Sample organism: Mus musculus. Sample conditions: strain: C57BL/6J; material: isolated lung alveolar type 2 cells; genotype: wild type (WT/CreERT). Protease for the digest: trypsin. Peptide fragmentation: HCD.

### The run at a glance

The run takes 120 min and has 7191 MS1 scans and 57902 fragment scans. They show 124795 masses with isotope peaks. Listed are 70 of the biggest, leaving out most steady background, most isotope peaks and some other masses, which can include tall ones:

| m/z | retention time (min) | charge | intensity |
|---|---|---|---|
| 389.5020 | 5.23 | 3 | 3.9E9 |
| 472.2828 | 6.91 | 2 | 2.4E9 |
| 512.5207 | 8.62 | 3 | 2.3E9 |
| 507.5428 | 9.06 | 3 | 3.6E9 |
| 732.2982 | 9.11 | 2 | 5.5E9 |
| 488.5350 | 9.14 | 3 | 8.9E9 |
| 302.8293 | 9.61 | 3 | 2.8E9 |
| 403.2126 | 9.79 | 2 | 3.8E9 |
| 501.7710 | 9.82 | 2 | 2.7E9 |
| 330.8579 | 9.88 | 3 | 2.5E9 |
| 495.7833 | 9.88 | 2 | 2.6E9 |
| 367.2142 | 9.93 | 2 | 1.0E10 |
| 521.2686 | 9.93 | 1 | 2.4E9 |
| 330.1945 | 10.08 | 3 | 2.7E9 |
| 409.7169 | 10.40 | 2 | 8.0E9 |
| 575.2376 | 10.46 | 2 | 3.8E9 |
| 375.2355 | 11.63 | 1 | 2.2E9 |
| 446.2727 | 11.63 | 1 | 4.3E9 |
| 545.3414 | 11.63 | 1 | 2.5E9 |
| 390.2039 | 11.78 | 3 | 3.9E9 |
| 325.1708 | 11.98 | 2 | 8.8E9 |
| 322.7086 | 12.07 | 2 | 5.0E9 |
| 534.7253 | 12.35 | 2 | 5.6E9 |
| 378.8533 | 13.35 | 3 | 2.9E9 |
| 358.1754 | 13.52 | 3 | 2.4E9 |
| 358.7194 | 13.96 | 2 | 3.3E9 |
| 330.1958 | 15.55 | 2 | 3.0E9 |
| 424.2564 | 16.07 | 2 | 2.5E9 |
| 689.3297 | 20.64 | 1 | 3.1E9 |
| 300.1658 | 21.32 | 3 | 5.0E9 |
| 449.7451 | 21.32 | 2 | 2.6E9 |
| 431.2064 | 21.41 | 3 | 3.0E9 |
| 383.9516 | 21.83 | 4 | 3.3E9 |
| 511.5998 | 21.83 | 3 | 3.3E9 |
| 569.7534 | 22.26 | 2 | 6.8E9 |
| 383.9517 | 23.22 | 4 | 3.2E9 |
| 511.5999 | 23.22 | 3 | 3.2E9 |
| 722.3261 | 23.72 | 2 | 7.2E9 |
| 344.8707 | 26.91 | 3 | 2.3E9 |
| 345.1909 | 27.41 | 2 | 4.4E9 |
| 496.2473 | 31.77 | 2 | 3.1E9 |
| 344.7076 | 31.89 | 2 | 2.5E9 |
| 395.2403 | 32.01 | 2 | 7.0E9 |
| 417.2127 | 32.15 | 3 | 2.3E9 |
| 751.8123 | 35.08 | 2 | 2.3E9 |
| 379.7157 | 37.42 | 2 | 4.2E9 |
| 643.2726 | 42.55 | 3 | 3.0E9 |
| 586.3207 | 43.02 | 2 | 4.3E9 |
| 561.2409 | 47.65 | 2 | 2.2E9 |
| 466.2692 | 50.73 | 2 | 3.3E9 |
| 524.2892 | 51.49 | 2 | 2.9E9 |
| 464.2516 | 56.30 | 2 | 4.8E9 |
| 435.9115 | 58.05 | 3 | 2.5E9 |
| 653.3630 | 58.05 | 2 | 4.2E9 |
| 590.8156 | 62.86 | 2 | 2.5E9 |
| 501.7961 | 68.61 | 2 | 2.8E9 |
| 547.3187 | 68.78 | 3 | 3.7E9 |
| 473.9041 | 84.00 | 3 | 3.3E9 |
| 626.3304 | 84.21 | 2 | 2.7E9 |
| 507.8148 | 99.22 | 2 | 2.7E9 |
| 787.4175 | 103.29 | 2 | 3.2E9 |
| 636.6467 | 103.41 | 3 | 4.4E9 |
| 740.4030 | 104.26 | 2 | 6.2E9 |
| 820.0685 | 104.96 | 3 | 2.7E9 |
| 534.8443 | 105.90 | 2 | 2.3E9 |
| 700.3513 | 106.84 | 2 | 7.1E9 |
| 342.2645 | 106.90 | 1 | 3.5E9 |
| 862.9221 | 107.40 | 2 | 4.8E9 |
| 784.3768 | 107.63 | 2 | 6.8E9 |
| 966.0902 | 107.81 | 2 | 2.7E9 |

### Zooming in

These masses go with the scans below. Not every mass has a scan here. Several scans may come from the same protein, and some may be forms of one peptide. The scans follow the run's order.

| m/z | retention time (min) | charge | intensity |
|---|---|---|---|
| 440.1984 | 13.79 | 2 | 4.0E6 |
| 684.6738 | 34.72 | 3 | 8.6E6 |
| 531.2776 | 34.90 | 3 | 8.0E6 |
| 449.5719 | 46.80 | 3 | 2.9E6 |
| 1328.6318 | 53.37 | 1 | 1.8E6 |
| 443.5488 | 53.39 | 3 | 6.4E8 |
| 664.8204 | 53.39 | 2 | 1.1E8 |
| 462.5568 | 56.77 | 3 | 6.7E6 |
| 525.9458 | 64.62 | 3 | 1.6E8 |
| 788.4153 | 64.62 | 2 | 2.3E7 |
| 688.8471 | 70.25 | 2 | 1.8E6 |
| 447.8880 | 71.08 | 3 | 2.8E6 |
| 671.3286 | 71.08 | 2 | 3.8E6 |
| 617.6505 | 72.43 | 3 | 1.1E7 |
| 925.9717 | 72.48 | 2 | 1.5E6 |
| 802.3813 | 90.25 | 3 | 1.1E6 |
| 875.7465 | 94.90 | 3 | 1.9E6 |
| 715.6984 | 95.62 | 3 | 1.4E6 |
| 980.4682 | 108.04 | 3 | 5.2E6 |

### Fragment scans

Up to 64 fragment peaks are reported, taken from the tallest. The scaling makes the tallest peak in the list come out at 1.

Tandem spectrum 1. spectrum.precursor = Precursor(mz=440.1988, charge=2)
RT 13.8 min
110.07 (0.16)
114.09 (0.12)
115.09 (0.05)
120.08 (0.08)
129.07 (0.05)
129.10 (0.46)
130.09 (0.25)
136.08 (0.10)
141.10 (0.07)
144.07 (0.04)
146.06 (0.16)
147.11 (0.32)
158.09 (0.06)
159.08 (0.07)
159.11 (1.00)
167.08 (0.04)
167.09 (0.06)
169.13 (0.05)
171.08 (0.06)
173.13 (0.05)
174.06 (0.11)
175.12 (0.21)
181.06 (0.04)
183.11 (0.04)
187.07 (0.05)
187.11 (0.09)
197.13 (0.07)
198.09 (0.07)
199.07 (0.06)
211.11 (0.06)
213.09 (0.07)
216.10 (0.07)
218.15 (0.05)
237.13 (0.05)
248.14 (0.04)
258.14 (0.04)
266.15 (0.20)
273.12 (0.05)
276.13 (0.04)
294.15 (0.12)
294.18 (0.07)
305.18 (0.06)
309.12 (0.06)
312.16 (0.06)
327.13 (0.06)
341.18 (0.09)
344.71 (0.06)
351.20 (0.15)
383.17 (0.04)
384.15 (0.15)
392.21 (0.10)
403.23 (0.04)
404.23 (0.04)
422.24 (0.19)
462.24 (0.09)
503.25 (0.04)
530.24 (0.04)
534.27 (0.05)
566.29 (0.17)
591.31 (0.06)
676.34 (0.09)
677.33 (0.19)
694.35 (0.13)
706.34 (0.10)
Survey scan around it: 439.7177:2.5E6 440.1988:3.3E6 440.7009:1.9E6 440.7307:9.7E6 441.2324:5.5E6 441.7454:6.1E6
Best hit: [+42.0106]-MDAQSSAK, 99%
From: Choline-phosphate cytidylyltransferase A (Pcyt1a, P49586)
Assignments:
129.10 y1-H2O+
130.09 y1-NH3+
146.06 a1+
147.11 y1+
174.06 b1+
218.15 y2+
305.18 y3+
392.21 y4+
503.25 y5-NH3+
591.31 y6+
706.34 y7+

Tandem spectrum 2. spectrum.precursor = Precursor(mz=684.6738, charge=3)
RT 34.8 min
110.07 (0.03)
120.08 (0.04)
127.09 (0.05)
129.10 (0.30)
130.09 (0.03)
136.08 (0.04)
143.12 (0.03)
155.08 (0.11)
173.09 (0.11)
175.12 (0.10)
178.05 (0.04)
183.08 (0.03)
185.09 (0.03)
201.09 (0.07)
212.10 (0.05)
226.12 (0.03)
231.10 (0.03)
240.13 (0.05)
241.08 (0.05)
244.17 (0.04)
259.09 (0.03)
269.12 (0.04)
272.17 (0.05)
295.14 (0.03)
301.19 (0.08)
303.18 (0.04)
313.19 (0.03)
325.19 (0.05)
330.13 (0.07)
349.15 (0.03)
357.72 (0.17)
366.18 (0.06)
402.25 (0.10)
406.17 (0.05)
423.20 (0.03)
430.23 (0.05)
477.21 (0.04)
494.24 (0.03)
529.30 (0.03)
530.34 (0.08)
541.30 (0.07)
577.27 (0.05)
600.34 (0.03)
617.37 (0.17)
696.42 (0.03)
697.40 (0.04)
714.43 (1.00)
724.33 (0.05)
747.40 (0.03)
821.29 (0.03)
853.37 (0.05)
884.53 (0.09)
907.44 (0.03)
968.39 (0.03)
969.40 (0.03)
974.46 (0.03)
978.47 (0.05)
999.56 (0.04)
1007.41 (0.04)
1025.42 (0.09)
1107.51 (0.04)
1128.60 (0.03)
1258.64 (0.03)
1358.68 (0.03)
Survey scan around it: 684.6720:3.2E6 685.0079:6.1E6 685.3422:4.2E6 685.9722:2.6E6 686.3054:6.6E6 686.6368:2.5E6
Best hit: EAPGPNGATEEDGIPSKVQR, 99%
From: Choline-phosphate cytidylyltransferase A (Pcyt1a, P49586)
Assignments:
127.09 int. PG-CO
155.08 int. PG
173.09 a2+
175.12 y1+
183.08 b2-H2O+
185.09 int. PS
201.09 b2+
212.10 int. PN
226.12 int. APG
231.10 int. TE
241.08 int. EE-H2O
259.09 int. EE
269.12 int. GPN
303.18 y2+
313.19 int. PSK
357.72 y6++
366.18 int. PGPN
402.25 y3+
423.20 int. PGPNG
494.24 int. PGPNGA
530.34 y4+
617.37 y5+
696.42 y6-H2O+
697.40 y6-NH3+
714.43 y6+
884.53 y8+
999.56 y9+
1128.60 y10+
1358.68 y12+

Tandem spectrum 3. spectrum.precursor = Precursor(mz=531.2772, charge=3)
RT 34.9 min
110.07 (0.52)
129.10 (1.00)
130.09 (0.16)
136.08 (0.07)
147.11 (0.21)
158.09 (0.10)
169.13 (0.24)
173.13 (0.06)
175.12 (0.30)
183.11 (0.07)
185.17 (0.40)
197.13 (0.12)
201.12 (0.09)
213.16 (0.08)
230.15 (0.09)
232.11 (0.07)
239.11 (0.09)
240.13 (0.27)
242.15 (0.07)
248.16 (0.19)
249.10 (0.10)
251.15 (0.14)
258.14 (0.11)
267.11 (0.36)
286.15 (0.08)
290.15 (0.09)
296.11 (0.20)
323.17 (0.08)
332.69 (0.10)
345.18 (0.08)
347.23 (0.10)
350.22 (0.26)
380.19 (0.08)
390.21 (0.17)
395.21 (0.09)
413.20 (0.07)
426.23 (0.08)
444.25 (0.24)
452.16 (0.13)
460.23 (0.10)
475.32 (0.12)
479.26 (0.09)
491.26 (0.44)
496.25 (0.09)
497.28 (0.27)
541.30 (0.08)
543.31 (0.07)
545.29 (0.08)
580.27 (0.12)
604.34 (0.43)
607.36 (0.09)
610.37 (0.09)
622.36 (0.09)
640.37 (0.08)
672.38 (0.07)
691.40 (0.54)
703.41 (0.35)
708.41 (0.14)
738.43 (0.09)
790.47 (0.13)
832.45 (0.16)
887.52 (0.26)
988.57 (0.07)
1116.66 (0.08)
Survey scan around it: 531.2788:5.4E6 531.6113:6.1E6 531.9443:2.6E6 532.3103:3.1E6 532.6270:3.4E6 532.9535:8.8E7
Best hit: QKAGEM[+15.9949]VEVLTSQR, 90%
From: SEC14-like 3 (S. cerevisiae) (Sec14l3, Q5SQ27)
Assignments:
158.09 y1-NH3+
175.12 y1+
240.13 b2-NH3+
286.15 y2-NH3+
390.21 y3+
491.26 y4+
496.25 b5-H2O+
604.34 y5+
703.41 y6+
832.45 y7+

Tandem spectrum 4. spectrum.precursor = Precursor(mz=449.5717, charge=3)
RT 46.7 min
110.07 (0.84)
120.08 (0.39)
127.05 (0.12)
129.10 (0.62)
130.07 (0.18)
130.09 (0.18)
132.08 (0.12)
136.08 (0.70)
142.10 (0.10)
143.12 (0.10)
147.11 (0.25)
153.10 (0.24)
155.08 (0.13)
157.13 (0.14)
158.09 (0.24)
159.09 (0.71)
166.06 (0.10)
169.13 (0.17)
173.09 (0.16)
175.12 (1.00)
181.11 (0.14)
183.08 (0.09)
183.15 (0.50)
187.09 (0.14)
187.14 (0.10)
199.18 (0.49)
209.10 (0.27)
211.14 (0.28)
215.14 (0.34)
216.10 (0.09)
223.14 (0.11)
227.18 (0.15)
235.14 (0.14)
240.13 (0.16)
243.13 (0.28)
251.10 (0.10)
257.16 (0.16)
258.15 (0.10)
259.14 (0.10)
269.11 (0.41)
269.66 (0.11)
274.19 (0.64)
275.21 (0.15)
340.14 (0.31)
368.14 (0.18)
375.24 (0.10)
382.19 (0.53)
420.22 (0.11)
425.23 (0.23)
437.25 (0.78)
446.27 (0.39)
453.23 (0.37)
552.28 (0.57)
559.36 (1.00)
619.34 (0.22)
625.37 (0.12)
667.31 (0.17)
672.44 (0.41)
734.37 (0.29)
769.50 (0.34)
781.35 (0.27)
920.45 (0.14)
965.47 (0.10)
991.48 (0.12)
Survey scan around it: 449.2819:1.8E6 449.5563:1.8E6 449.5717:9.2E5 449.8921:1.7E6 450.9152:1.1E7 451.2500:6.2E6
Best hit: ILEAWDTNEKK, 90%
From: Serine/threonine-protein phosphatase 6 regulatory subunit 3 (Ppp6r3, Q922D4)
Assignments:
129.10 y1-H2O+
130.09 y1-NH3+
147.11 y1+
159.09 immonium W
199.18 a2+
227.18 b2+
275.21 y2+
619.34 y5+
734.37 y6+
920.45 y7+
991.48 y8+
Another precursor seems to contribute: LMHAIGGDDYVR, charge 3, m/z 449.56; its peaks: y1+ 175.12, y2+ 274.19, b3+ 382.19, y3+ 437.25, b4+ 453.23, y4+ 552.28, y5+ 667.31, y7+ 781.35, y9+ 965.47

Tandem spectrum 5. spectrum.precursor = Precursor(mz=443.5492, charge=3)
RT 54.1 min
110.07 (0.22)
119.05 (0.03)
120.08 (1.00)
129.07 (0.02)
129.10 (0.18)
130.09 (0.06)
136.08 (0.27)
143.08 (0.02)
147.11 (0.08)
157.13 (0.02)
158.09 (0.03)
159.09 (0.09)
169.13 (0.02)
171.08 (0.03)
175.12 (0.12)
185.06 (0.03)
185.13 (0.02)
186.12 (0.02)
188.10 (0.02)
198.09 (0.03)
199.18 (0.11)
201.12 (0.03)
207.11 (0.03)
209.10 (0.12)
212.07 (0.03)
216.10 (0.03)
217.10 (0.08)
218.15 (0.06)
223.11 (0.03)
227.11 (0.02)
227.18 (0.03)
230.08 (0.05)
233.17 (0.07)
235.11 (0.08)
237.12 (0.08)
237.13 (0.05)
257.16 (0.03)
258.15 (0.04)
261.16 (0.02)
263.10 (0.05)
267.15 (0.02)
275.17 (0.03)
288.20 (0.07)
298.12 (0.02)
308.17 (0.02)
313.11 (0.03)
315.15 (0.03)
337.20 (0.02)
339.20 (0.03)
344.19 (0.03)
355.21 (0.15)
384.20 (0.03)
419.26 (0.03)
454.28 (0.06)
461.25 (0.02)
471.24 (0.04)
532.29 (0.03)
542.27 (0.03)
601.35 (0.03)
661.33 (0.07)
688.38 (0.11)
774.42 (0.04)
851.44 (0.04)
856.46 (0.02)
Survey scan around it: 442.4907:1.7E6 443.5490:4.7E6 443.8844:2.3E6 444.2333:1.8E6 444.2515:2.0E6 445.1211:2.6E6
Best hit: FDNTYSFVHAK, 99%
From: SEC14-like 3 (S. cerevisiae) (Sec14l3, Q5SQ27)
Assignments:
110.07 immonium H
120.08 immonium F
129.10 y1-H2O+
130.09 y1-NH3+
136.08 immonium Y
147.11 y1+
188.10 int. NT-CO
198.09 int. NT-H2O
201.12 y2-NH3+
209.10 int. HA
216.10 int. NT
218.15 y2+
230.08 int. DN
235.11 a2+
237.13 int. VH
263.10 b2+
308.17 int. VHA
337.20 y3-H2O+
355.21 y3+
384.20 int. FVH
454.28 y4+
471.24 int. SFVH
601.35 y5+
688.38 y6+
851.44 y7+

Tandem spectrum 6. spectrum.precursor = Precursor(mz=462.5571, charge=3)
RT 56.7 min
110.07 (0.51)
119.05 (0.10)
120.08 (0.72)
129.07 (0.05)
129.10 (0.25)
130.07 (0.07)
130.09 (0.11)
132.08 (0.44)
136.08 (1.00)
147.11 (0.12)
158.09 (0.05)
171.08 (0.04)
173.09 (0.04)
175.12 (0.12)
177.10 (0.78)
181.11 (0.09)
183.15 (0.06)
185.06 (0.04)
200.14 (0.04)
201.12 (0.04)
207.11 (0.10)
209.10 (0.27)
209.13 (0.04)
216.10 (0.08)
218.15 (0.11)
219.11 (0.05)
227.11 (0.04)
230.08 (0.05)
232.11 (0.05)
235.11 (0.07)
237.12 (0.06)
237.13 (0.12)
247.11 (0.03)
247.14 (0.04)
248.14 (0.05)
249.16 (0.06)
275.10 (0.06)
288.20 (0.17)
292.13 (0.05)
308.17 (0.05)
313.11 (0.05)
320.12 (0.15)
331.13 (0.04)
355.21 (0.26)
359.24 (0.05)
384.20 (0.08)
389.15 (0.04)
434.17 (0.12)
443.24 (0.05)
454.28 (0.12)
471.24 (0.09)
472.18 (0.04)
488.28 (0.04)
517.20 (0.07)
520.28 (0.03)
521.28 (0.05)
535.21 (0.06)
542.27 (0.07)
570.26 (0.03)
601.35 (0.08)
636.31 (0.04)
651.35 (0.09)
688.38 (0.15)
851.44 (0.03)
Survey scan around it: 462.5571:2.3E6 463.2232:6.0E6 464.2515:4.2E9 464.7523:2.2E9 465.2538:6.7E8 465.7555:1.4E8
Relative to scan 5, this peptide measures about 57.02 Da heavier. The peaks in common include scan 5's y1+, y2+, y3+, y4+, y5+, y6+ and y7+. Moved by the same mass: scan 5's b2+ to 320.12.
Best hit: [+57.0215]-FDNTYSFVHAK, 70%
From: SEC14-like 3 (S. cerevisiae) (Sec14l3, Q5SQ27), if the peptide is right
Assignments:
110.07 immonium H
120.08 immonium F
129.10 y1-H2O+
130.09 y1-NH3+
136.08 immonium Y
147.11 y1+
177.10 a1+
181.11 int. HA-CO
200.14 y2-H2O+
201.12 y2-NH3+
207.11 int. SF-CO
209.10 int. HA
216.10 int. NT
218.15 y2+
230.08 int. DN
235.11 int. SF
237.13 int. VH
247.14 int. FV
292.13 a2+
308.17 int. VHA
313.11 int. DNT-H2O
320.12 b2+
331.13 int. DNT
355.21 y3+
384.20 int. FVH
434.17 b3+
454.28 y4+
471.24 int. SFVH
517.20 b4-H2O+
535.21 b4+
601.35 y5+
688.38 y6+
851.44 y7+

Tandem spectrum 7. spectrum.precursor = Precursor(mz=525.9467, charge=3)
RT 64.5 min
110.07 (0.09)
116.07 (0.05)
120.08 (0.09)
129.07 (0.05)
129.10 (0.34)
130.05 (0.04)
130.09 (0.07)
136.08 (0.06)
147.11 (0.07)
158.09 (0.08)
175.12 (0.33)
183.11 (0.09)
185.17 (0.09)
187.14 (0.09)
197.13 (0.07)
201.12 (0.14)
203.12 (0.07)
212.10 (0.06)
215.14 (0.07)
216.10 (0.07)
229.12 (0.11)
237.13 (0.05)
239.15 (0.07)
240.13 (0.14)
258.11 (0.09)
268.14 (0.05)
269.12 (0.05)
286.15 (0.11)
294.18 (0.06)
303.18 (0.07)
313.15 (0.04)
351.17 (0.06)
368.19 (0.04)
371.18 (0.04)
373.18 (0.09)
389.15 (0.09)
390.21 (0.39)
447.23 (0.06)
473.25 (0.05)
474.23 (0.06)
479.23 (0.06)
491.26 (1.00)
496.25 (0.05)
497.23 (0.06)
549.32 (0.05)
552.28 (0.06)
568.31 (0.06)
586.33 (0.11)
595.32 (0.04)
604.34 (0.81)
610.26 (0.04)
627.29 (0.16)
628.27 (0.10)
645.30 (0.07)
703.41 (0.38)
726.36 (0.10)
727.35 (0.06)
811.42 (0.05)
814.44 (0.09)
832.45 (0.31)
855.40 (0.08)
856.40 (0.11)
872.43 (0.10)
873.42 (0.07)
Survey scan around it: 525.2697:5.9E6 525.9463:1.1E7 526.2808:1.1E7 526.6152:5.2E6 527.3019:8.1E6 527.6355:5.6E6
Compared with scan 3, the neutral mass is about 15.99 Da lighter. Recurring here: that scan's y1+, y3+, y4+, y5+, y6+ and y7+.
Best hit: QKAGEMVEVLTSQR, 99%
From: SEC14-like 3 (S. cerevisiae) (Sec14l3, Q5SQ27)
Assignments:
120.08 b2-H2O++
129.07 int. AG
158.09 y1-NH3+
175.12 y1+
187.14 int. LT-CO
197.13 int. LT-H2O
201.12 int. VE-CO
215.14 int. LT
216.10 int. SQ
229.12 int. VE
239.15 b2-H2O+
240.13 b2-NH3+
258.11 int. AGE
286.15 y2-NH3+
303.18 y2+
368.19 b4-NH3+
373.18 y3-NH3+
389.15 int. AGEM
390.21 y3+
473.25 y4-H2O+
474.23 y4-NH3+
491.26 y4+
496.25 b5-H2O+
497.23 b5-NH3+
586.33 y5-H2O+
604.34 y5+
627.29 b6-H2O+
628.27 b6-NH3+
645.30 b6+
703.41 y6+
726.36 b7-H2O+
727.35 b7-NH3+
814.44 y7-H2O+
832.45 y7+
855.40 b8-H2O+
873.42 b8+

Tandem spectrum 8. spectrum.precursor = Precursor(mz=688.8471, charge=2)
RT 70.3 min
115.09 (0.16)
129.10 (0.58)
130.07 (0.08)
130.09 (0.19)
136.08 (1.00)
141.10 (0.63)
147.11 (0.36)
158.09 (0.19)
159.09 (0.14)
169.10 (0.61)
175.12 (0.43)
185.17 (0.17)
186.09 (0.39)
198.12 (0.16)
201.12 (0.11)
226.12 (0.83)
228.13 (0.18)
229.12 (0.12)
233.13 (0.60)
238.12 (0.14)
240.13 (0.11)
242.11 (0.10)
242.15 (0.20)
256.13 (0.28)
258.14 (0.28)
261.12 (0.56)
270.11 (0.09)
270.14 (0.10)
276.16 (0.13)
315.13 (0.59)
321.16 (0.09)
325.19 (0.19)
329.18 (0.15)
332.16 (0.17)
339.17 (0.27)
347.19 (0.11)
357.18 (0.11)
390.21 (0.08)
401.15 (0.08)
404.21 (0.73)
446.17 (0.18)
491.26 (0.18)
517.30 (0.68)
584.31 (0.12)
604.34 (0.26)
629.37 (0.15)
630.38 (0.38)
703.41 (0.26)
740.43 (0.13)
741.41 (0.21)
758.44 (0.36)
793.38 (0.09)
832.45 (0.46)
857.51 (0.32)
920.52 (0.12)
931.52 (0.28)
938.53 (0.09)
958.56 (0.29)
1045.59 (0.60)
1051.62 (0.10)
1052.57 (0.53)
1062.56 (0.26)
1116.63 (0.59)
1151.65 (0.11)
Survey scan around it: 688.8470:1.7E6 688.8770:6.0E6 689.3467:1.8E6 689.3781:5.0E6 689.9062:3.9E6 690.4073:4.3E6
Compared with scan 7, the neutral mass is about 199.14 Da lighter. Recurring here: that scan's y1+, y3+, y4+, y5+, y6+ and y7+. Shifted by that mass: that scan's b6+ to 446.17 (b4+ here).
Best hit: [+57.0215]-AGEMVEVLTSQR, 70%
From: SEC14-like 3 (S. cerevisiae) (Sec14l3, Q5SQ27), if the peptide is right
Assignments:
158.09 a2+
175.12 y1+
186.09 b2+
315.13 b3+
390.21 y3+
446.17 b4+
491.26 y4+
604.34 y5+
703.41 y6+
832.45 y7+
931.52 y8+
1062.56 y9+

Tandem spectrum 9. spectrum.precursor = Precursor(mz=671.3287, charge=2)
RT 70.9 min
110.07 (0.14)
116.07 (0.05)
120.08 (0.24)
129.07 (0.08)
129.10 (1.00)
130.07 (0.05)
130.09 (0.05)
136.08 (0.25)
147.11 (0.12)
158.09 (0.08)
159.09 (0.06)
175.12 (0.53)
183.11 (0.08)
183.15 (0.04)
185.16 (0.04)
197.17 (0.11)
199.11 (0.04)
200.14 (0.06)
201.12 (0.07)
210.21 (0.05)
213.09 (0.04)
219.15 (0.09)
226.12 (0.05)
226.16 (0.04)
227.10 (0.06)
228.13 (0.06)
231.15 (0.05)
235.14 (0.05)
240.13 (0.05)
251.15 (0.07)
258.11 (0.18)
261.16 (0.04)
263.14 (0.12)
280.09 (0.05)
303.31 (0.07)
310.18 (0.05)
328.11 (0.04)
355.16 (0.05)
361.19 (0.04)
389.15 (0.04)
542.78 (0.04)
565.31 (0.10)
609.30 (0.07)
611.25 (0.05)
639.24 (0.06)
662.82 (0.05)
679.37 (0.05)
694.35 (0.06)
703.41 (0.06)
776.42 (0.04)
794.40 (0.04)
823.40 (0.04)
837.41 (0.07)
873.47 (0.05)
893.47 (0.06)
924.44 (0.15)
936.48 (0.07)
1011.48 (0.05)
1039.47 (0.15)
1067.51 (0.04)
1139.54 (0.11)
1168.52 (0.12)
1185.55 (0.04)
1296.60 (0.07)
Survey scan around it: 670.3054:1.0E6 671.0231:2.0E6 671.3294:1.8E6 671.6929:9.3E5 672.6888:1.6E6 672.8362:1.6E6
Against scan 7, the neutral mass is about 234.18 Da lighter. The peaks in common include scan 7's y1+ and y6+. Moved by the same mass: scan 7's b8+ to 639.24 (b6+ here).
Best hit: AGEMVEVLTSQR and a sodium ion in place of a proton (+21.982 Da), position not fixed by the fragments, 90%
From: SEC14-like 3 (S. cerevisiae) (Sec14l3, Q5SQ27)
Assignments:
129.07 b2+
158.09 y1-NH3+
175.12 y1+
258.11 b3+
389.15 b4+
542.78 y9++
611.25 a6+
639.24 b6+
703.41 y6+
837.41 y7-NH3+
936.48 y8-NH3+
1011.48 a10+
1039.47 b10+
1067.51 y9-NH3+

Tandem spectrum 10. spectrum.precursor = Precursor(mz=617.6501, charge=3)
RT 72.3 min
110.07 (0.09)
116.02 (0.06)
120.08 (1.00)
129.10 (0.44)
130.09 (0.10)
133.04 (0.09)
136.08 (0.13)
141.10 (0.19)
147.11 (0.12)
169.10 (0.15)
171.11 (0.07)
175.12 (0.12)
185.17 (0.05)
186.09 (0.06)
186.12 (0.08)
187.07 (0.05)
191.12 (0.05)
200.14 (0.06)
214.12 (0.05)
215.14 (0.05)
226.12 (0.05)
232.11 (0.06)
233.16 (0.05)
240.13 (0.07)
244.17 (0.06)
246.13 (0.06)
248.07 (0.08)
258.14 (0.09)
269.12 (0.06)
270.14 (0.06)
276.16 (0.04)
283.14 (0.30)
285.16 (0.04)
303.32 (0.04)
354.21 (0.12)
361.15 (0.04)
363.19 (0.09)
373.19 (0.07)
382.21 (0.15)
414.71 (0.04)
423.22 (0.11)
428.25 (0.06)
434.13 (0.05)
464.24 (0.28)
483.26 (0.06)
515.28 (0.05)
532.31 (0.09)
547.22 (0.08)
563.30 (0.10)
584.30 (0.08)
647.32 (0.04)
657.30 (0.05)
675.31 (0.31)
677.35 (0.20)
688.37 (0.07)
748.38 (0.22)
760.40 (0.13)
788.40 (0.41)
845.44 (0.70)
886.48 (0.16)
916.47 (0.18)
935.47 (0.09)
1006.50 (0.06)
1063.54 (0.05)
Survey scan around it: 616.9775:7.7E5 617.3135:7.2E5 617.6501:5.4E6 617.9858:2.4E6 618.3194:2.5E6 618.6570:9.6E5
Best hit: KLGESC[+57.0215]IFAPANVTSEK, 99%
From: 3-hydroxyacyl-CoA dehydrogenase type-2 (Hsd17b10, A2AFQ2)
Assignments:
120.08 immonium F
129.10 y1-H2O+
130.09 y1-NH3+
133.04 immonium C(cam)
141.10 b3-H2O++
147.11 y1+
169.10 int. AP
171.11 int. LG
186.09 int. AN
186.12 int. NV-CO
187.07 int. GE
214.12 int. NV
240.13 int. APA
248.07 int. SC[+57.0215]
258.14 b5++
276.16 y2+
283.14 int. PAN
285.16 int. ANV
361.15 int. SC[+57.0215]I
363.19 y3+
382.21 int. PANV
414.71 y8-NH3++
423.22 y8++
428.25 b4+
434.13 int. GESC[+57.0215]
464.24 y4+
483.26 int. PANVT
515.28 b5+
563.30 y5+
647.32 a6+
657.30 b6-H2O+
675.31 b6+
677.35 y6+
748.38 y7+
760.40 a7+
788.40 b7+
845.44 y8+
916.47 y9+
935.47 b8+
1006.50 b9+
1063.54 y10+

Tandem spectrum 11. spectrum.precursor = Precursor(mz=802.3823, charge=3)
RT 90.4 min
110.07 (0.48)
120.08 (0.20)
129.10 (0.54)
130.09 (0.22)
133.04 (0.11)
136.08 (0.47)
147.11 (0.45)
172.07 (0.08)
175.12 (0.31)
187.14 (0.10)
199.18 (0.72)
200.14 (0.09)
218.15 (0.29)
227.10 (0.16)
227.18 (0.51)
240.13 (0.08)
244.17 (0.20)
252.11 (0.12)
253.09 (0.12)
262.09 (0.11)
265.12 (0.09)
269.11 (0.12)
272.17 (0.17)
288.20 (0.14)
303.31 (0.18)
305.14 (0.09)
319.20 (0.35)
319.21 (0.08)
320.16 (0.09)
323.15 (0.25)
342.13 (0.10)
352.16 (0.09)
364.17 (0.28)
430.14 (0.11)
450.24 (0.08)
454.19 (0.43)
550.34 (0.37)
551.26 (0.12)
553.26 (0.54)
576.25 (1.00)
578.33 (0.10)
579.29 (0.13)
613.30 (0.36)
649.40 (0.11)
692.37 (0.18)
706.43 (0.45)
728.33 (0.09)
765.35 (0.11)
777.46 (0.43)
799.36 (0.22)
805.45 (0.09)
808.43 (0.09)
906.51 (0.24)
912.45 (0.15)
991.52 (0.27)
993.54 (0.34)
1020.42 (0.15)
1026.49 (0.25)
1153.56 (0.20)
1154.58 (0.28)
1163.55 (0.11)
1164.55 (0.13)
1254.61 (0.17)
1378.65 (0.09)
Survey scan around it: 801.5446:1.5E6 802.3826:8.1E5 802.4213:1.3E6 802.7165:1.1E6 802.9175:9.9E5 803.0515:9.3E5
Best hit: NAHMVPEDGSLTC[+57.0215]SEAGVYVLR, 99%
From: SEC14-like 3 (S. cerevisiae) (Sec14l3, Q5SQ27)
Assignments:
110.07 immonium H
133.04 immonium C(cam)
136.08 immonium Y
175.12 y1+
288.20 y2+
305.14 b3-H2O+
320.16 int. GVY
323.15 b3+
342.13 int. PED
454.19 b4+
550.34 y4+
553.26 b5+
649.40 y5+
706.43 y6+
777.46 y7+
906.51 y8+
993.54 y9+
1020.42 b10-H2O+
1153.56 y10+
1154.58 y10+ 13C
1254.61 y11+

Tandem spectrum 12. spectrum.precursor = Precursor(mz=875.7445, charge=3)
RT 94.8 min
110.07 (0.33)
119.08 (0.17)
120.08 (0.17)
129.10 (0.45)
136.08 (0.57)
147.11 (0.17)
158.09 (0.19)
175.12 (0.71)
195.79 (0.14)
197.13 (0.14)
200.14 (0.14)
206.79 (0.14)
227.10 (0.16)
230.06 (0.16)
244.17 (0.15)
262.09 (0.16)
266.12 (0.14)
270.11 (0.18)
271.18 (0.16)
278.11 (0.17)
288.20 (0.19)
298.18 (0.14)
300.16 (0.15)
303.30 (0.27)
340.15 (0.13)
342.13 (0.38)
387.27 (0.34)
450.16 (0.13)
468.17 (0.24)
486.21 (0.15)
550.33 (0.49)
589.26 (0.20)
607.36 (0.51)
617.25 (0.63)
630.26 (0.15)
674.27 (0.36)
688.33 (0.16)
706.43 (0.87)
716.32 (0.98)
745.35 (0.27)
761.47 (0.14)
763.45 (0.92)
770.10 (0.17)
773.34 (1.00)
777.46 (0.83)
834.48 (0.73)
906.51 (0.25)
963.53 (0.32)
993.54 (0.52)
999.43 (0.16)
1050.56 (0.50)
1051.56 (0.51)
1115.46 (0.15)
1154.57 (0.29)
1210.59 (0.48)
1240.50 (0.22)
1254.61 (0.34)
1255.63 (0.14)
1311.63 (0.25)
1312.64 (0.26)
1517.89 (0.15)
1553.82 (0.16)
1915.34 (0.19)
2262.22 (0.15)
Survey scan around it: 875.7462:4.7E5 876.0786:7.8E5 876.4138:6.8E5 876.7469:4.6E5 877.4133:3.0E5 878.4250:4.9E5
Best hit: YNAHMVPEDGSLTC[+57.0215]SE[+57.0215]AGVYVLR, 45%; YNAHMVPE[+57.0215]DGSLTC[+57.0215]SEAGVYVLR, 10%
The doubt is over which residue is modified.
From: SEC14-like 3 (S. cerevisiae) (Sec14l3, Q5SQ27), if the peptide is right
Assignments, taking the likeliest candidate:
110.07 immonium H
136.08 immonium Y
158.09 y1-NH3+
175.12 y1+
197.13 int. VP
227.10 int. PE
262.09 int. TC[+57.0215]
271.18 y2-NH3+
278.11 b2+
288.20 y2+
340.15 int. AHM
342.13 int. PED
387.27 y3+
486.21 b4+
550.33 y4+
589.26 a5+
617.25 b5+
688.33 a6+
706.43 y6+
716.32 b6+
777.46 y7+
963.53 y8+
1050.56 y9+
1051.56 y9+ 13C
1210.59 y10+
1311.63 y11+
1312.64 y11+ 13C

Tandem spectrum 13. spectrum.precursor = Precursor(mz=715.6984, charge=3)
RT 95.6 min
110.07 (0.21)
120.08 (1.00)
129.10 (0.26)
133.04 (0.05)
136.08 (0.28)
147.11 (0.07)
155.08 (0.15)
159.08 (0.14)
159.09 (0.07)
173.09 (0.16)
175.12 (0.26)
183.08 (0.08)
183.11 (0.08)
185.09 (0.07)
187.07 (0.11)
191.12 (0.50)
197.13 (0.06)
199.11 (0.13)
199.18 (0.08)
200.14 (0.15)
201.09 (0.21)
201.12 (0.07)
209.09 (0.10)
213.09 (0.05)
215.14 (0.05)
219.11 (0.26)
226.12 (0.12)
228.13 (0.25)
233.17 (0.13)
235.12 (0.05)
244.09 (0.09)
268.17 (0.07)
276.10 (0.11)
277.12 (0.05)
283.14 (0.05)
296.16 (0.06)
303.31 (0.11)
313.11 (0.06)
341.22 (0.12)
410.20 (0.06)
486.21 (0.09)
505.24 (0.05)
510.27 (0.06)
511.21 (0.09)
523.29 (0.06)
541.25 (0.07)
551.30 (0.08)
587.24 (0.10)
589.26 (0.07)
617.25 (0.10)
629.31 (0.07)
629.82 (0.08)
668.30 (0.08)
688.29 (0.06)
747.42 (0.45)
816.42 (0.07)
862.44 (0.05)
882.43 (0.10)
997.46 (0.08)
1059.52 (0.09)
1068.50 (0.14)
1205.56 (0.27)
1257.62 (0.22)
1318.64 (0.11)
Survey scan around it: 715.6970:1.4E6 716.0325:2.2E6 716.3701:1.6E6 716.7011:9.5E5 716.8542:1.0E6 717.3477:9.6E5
Best hit: AFVGGGPQLLHADTIYSGADR, 90%
From: B9 domain-containing protein 2 (B9d2, Q3UK10)
Assignments:
110.07 immonium H
120.08 immonium F
136.08 immonium Y
175.12 y1+
191.12 a2+
219.11 b2+
244.09 int. GAD
283.14 int. GPQ
505.24 y5+
668.30 y6+
882.43 y8+
997.46 y9+
1068.50 y10+
1205.56 y11+
1318.64 y12+

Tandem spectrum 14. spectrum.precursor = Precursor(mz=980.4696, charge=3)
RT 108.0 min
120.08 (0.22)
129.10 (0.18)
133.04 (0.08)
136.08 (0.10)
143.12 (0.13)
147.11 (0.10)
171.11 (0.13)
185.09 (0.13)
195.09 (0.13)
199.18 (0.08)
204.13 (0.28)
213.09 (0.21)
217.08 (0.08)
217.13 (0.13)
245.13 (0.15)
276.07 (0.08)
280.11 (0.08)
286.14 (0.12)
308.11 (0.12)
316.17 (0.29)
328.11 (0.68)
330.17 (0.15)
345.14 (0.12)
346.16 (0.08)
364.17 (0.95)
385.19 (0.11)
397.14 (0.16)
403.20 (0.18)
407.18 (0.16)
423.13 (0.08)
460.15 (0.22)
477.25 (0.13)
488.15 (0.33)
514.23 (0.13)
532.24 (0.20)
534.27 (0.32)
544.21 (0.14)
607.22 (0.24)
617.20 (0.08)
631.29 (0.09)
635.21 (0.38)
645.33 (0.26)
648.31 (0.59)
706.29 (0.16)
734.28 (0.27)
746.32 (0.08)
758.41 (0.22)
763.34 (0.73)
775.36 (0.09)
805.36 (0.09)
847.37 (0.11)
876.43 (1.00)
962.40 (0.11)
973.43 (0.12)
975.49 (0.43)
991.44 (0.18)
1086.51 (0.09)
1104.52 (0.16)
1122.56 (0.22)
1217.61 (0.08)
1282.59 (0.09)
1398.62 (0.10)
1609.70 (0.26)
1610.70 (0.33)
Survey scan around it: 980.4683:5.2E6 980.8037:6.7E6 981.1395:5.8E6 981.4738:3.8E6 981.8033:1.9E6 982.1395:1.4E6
Best hit: VADSSPFASELLIPDDC[+57.0215]FVLDNGLC[+57.0215]GK, 99%
From: Macrophage-capping protein (Capg, Q99LB4)
Assignments:
120.08 immonium F
129.10 y1-H2O+
133.04 immonium C(cam)
143.12 a2+
147.11 y1+
171.11 b2+
185.09 int. SP
204.13 y2+
213.09 int. PD
217.08 int. SE
217.13 int. PF-CO
245.13 int. PF
276.07 int. DC[+57.0215]
280.11 int. C[+57.0215]F-CO
286.14 b3+
308.11 int. C[+57.0215]F
316.17 int. PFA
328.11 int. PDD
330.17 int. SEL
346.16 y3-H2O+
364.17 y3+
403.20 int. SPFA
407.18 int. C[+57.0215]FV
423.13 int. DC[+57.0215]F
477.25 y4+
488.15 int. PDDC[+57.0215]
532.24 int. PFASE
534.27 y5+
631.29 y6-NH3+
635.21 int. PDDC[+57.0215]F
645.33 int. PFASEL
648.31 y6+
734.28 int. PDDC[+57.0215]FV
746.32 y7-NH3+
763.34 y7+
775.36 b8+
805.36 y14++
876.43 y8+
973.43 b10-H2O+
975.49 y9+
991.44 b10+
1086.51 b11-H2O+
1104.52 b11+
1122.56 y10+
1217.61 b12+
1282.59 y11+
1609.70 y14+
1610.70 y14+ 13C

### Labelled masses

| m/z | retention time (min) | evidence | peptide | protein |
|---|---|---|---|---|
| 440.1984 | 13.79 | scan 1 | [+42.0106]-MDAQSSAK | Pcyt1a |
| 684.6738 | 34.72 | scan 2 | EAPGPNGATEEDGIPSKVQR | Pcyt1a |
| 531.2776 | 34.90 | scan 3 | QKAGEM[+15.9949]VEVLTSQR | Sec14l3 |
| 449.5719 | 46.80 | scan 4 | ILEAWDTNEKK | Ppp6r3 |
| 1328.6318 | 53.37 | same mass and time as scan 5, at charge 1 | FDNTYSFVHAK | Sec14l3 |
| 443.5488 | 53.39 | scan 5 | FDNTYSFVHAK | Sec14l3 |
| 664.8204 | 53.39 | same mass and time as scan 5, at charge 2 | FDNTYSFVHAK | Sec14l3 |
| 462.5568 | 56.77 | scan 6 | [+57.0215]-FDNTYSFVHAK (uncertain) | Sec14l3, if the peptide is right |
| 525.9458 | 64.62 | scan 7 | QKAGEMVEVLTSQR | Sec14l3 |
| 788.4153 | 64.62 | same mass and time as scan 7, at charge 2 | QKAGEMVEVLTSQR | Sec14l3 |
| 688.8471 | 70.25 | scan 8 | [+57.0215]-AGEMVEVLTSQR (uncertain) | Sec14l3, if the peptide is right |
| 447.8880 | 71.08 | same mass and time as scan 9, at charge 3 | AGEMVEVLTSQR and a sodium ion in place of a proton (+21.982 Da), position not fixed by the fragments | Sec14l3 |
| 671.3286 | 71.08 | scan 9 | AGEMVEVLTSQR with a sodium ion in place of a proton (+21.982 Da); the site is not settled | Sec14l3 |
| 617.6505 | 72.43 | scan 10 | KLGESC[+57.0215]IFAPANVTSEK | Hsd17b10 |
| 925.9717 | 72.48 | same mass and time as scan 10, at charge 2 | KLGESC[+57.0215]IFAPANVTSEK | Hsd17b10 |
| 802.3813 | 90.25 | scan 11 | NAHMVPEDGSLTC[+57.0215]SEAGVYVLR | Sec14l3 |
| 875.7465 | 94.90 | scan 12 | YNAHMVPEDGSLTC[+57.0215]SE[+57.0215]AGVYVLR (only a guess) | Sec14l3, if the peptide is right |
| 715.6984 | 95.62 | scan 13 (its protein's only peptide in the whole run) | AFVGGGPQLLHADTIYSGADR | B9d2 (rests on one peptide) |
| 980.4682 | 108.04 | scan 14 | VADSSPFASELLIPDDC[+57.0215]FVLDNGLC[+57.0215]GK | Capg |

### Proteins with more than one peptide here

- Scans 1 and 2: 2 peptides of Choline-phosphate cytidylyltransferase A (Pcyt1a, P49586). These scans cover residues 1-8 and 17-36 of its 367 residues.
- Scans 3, 5, 7, 9 and 11: 4 peptides of SEC14-like 3 (S. cerevisiae) (Sec14l3, Q5SQ27). These scans cover residues 329-342 and 344-376 of its 401 residues. Scans 6, 8 and 12 may belong here too.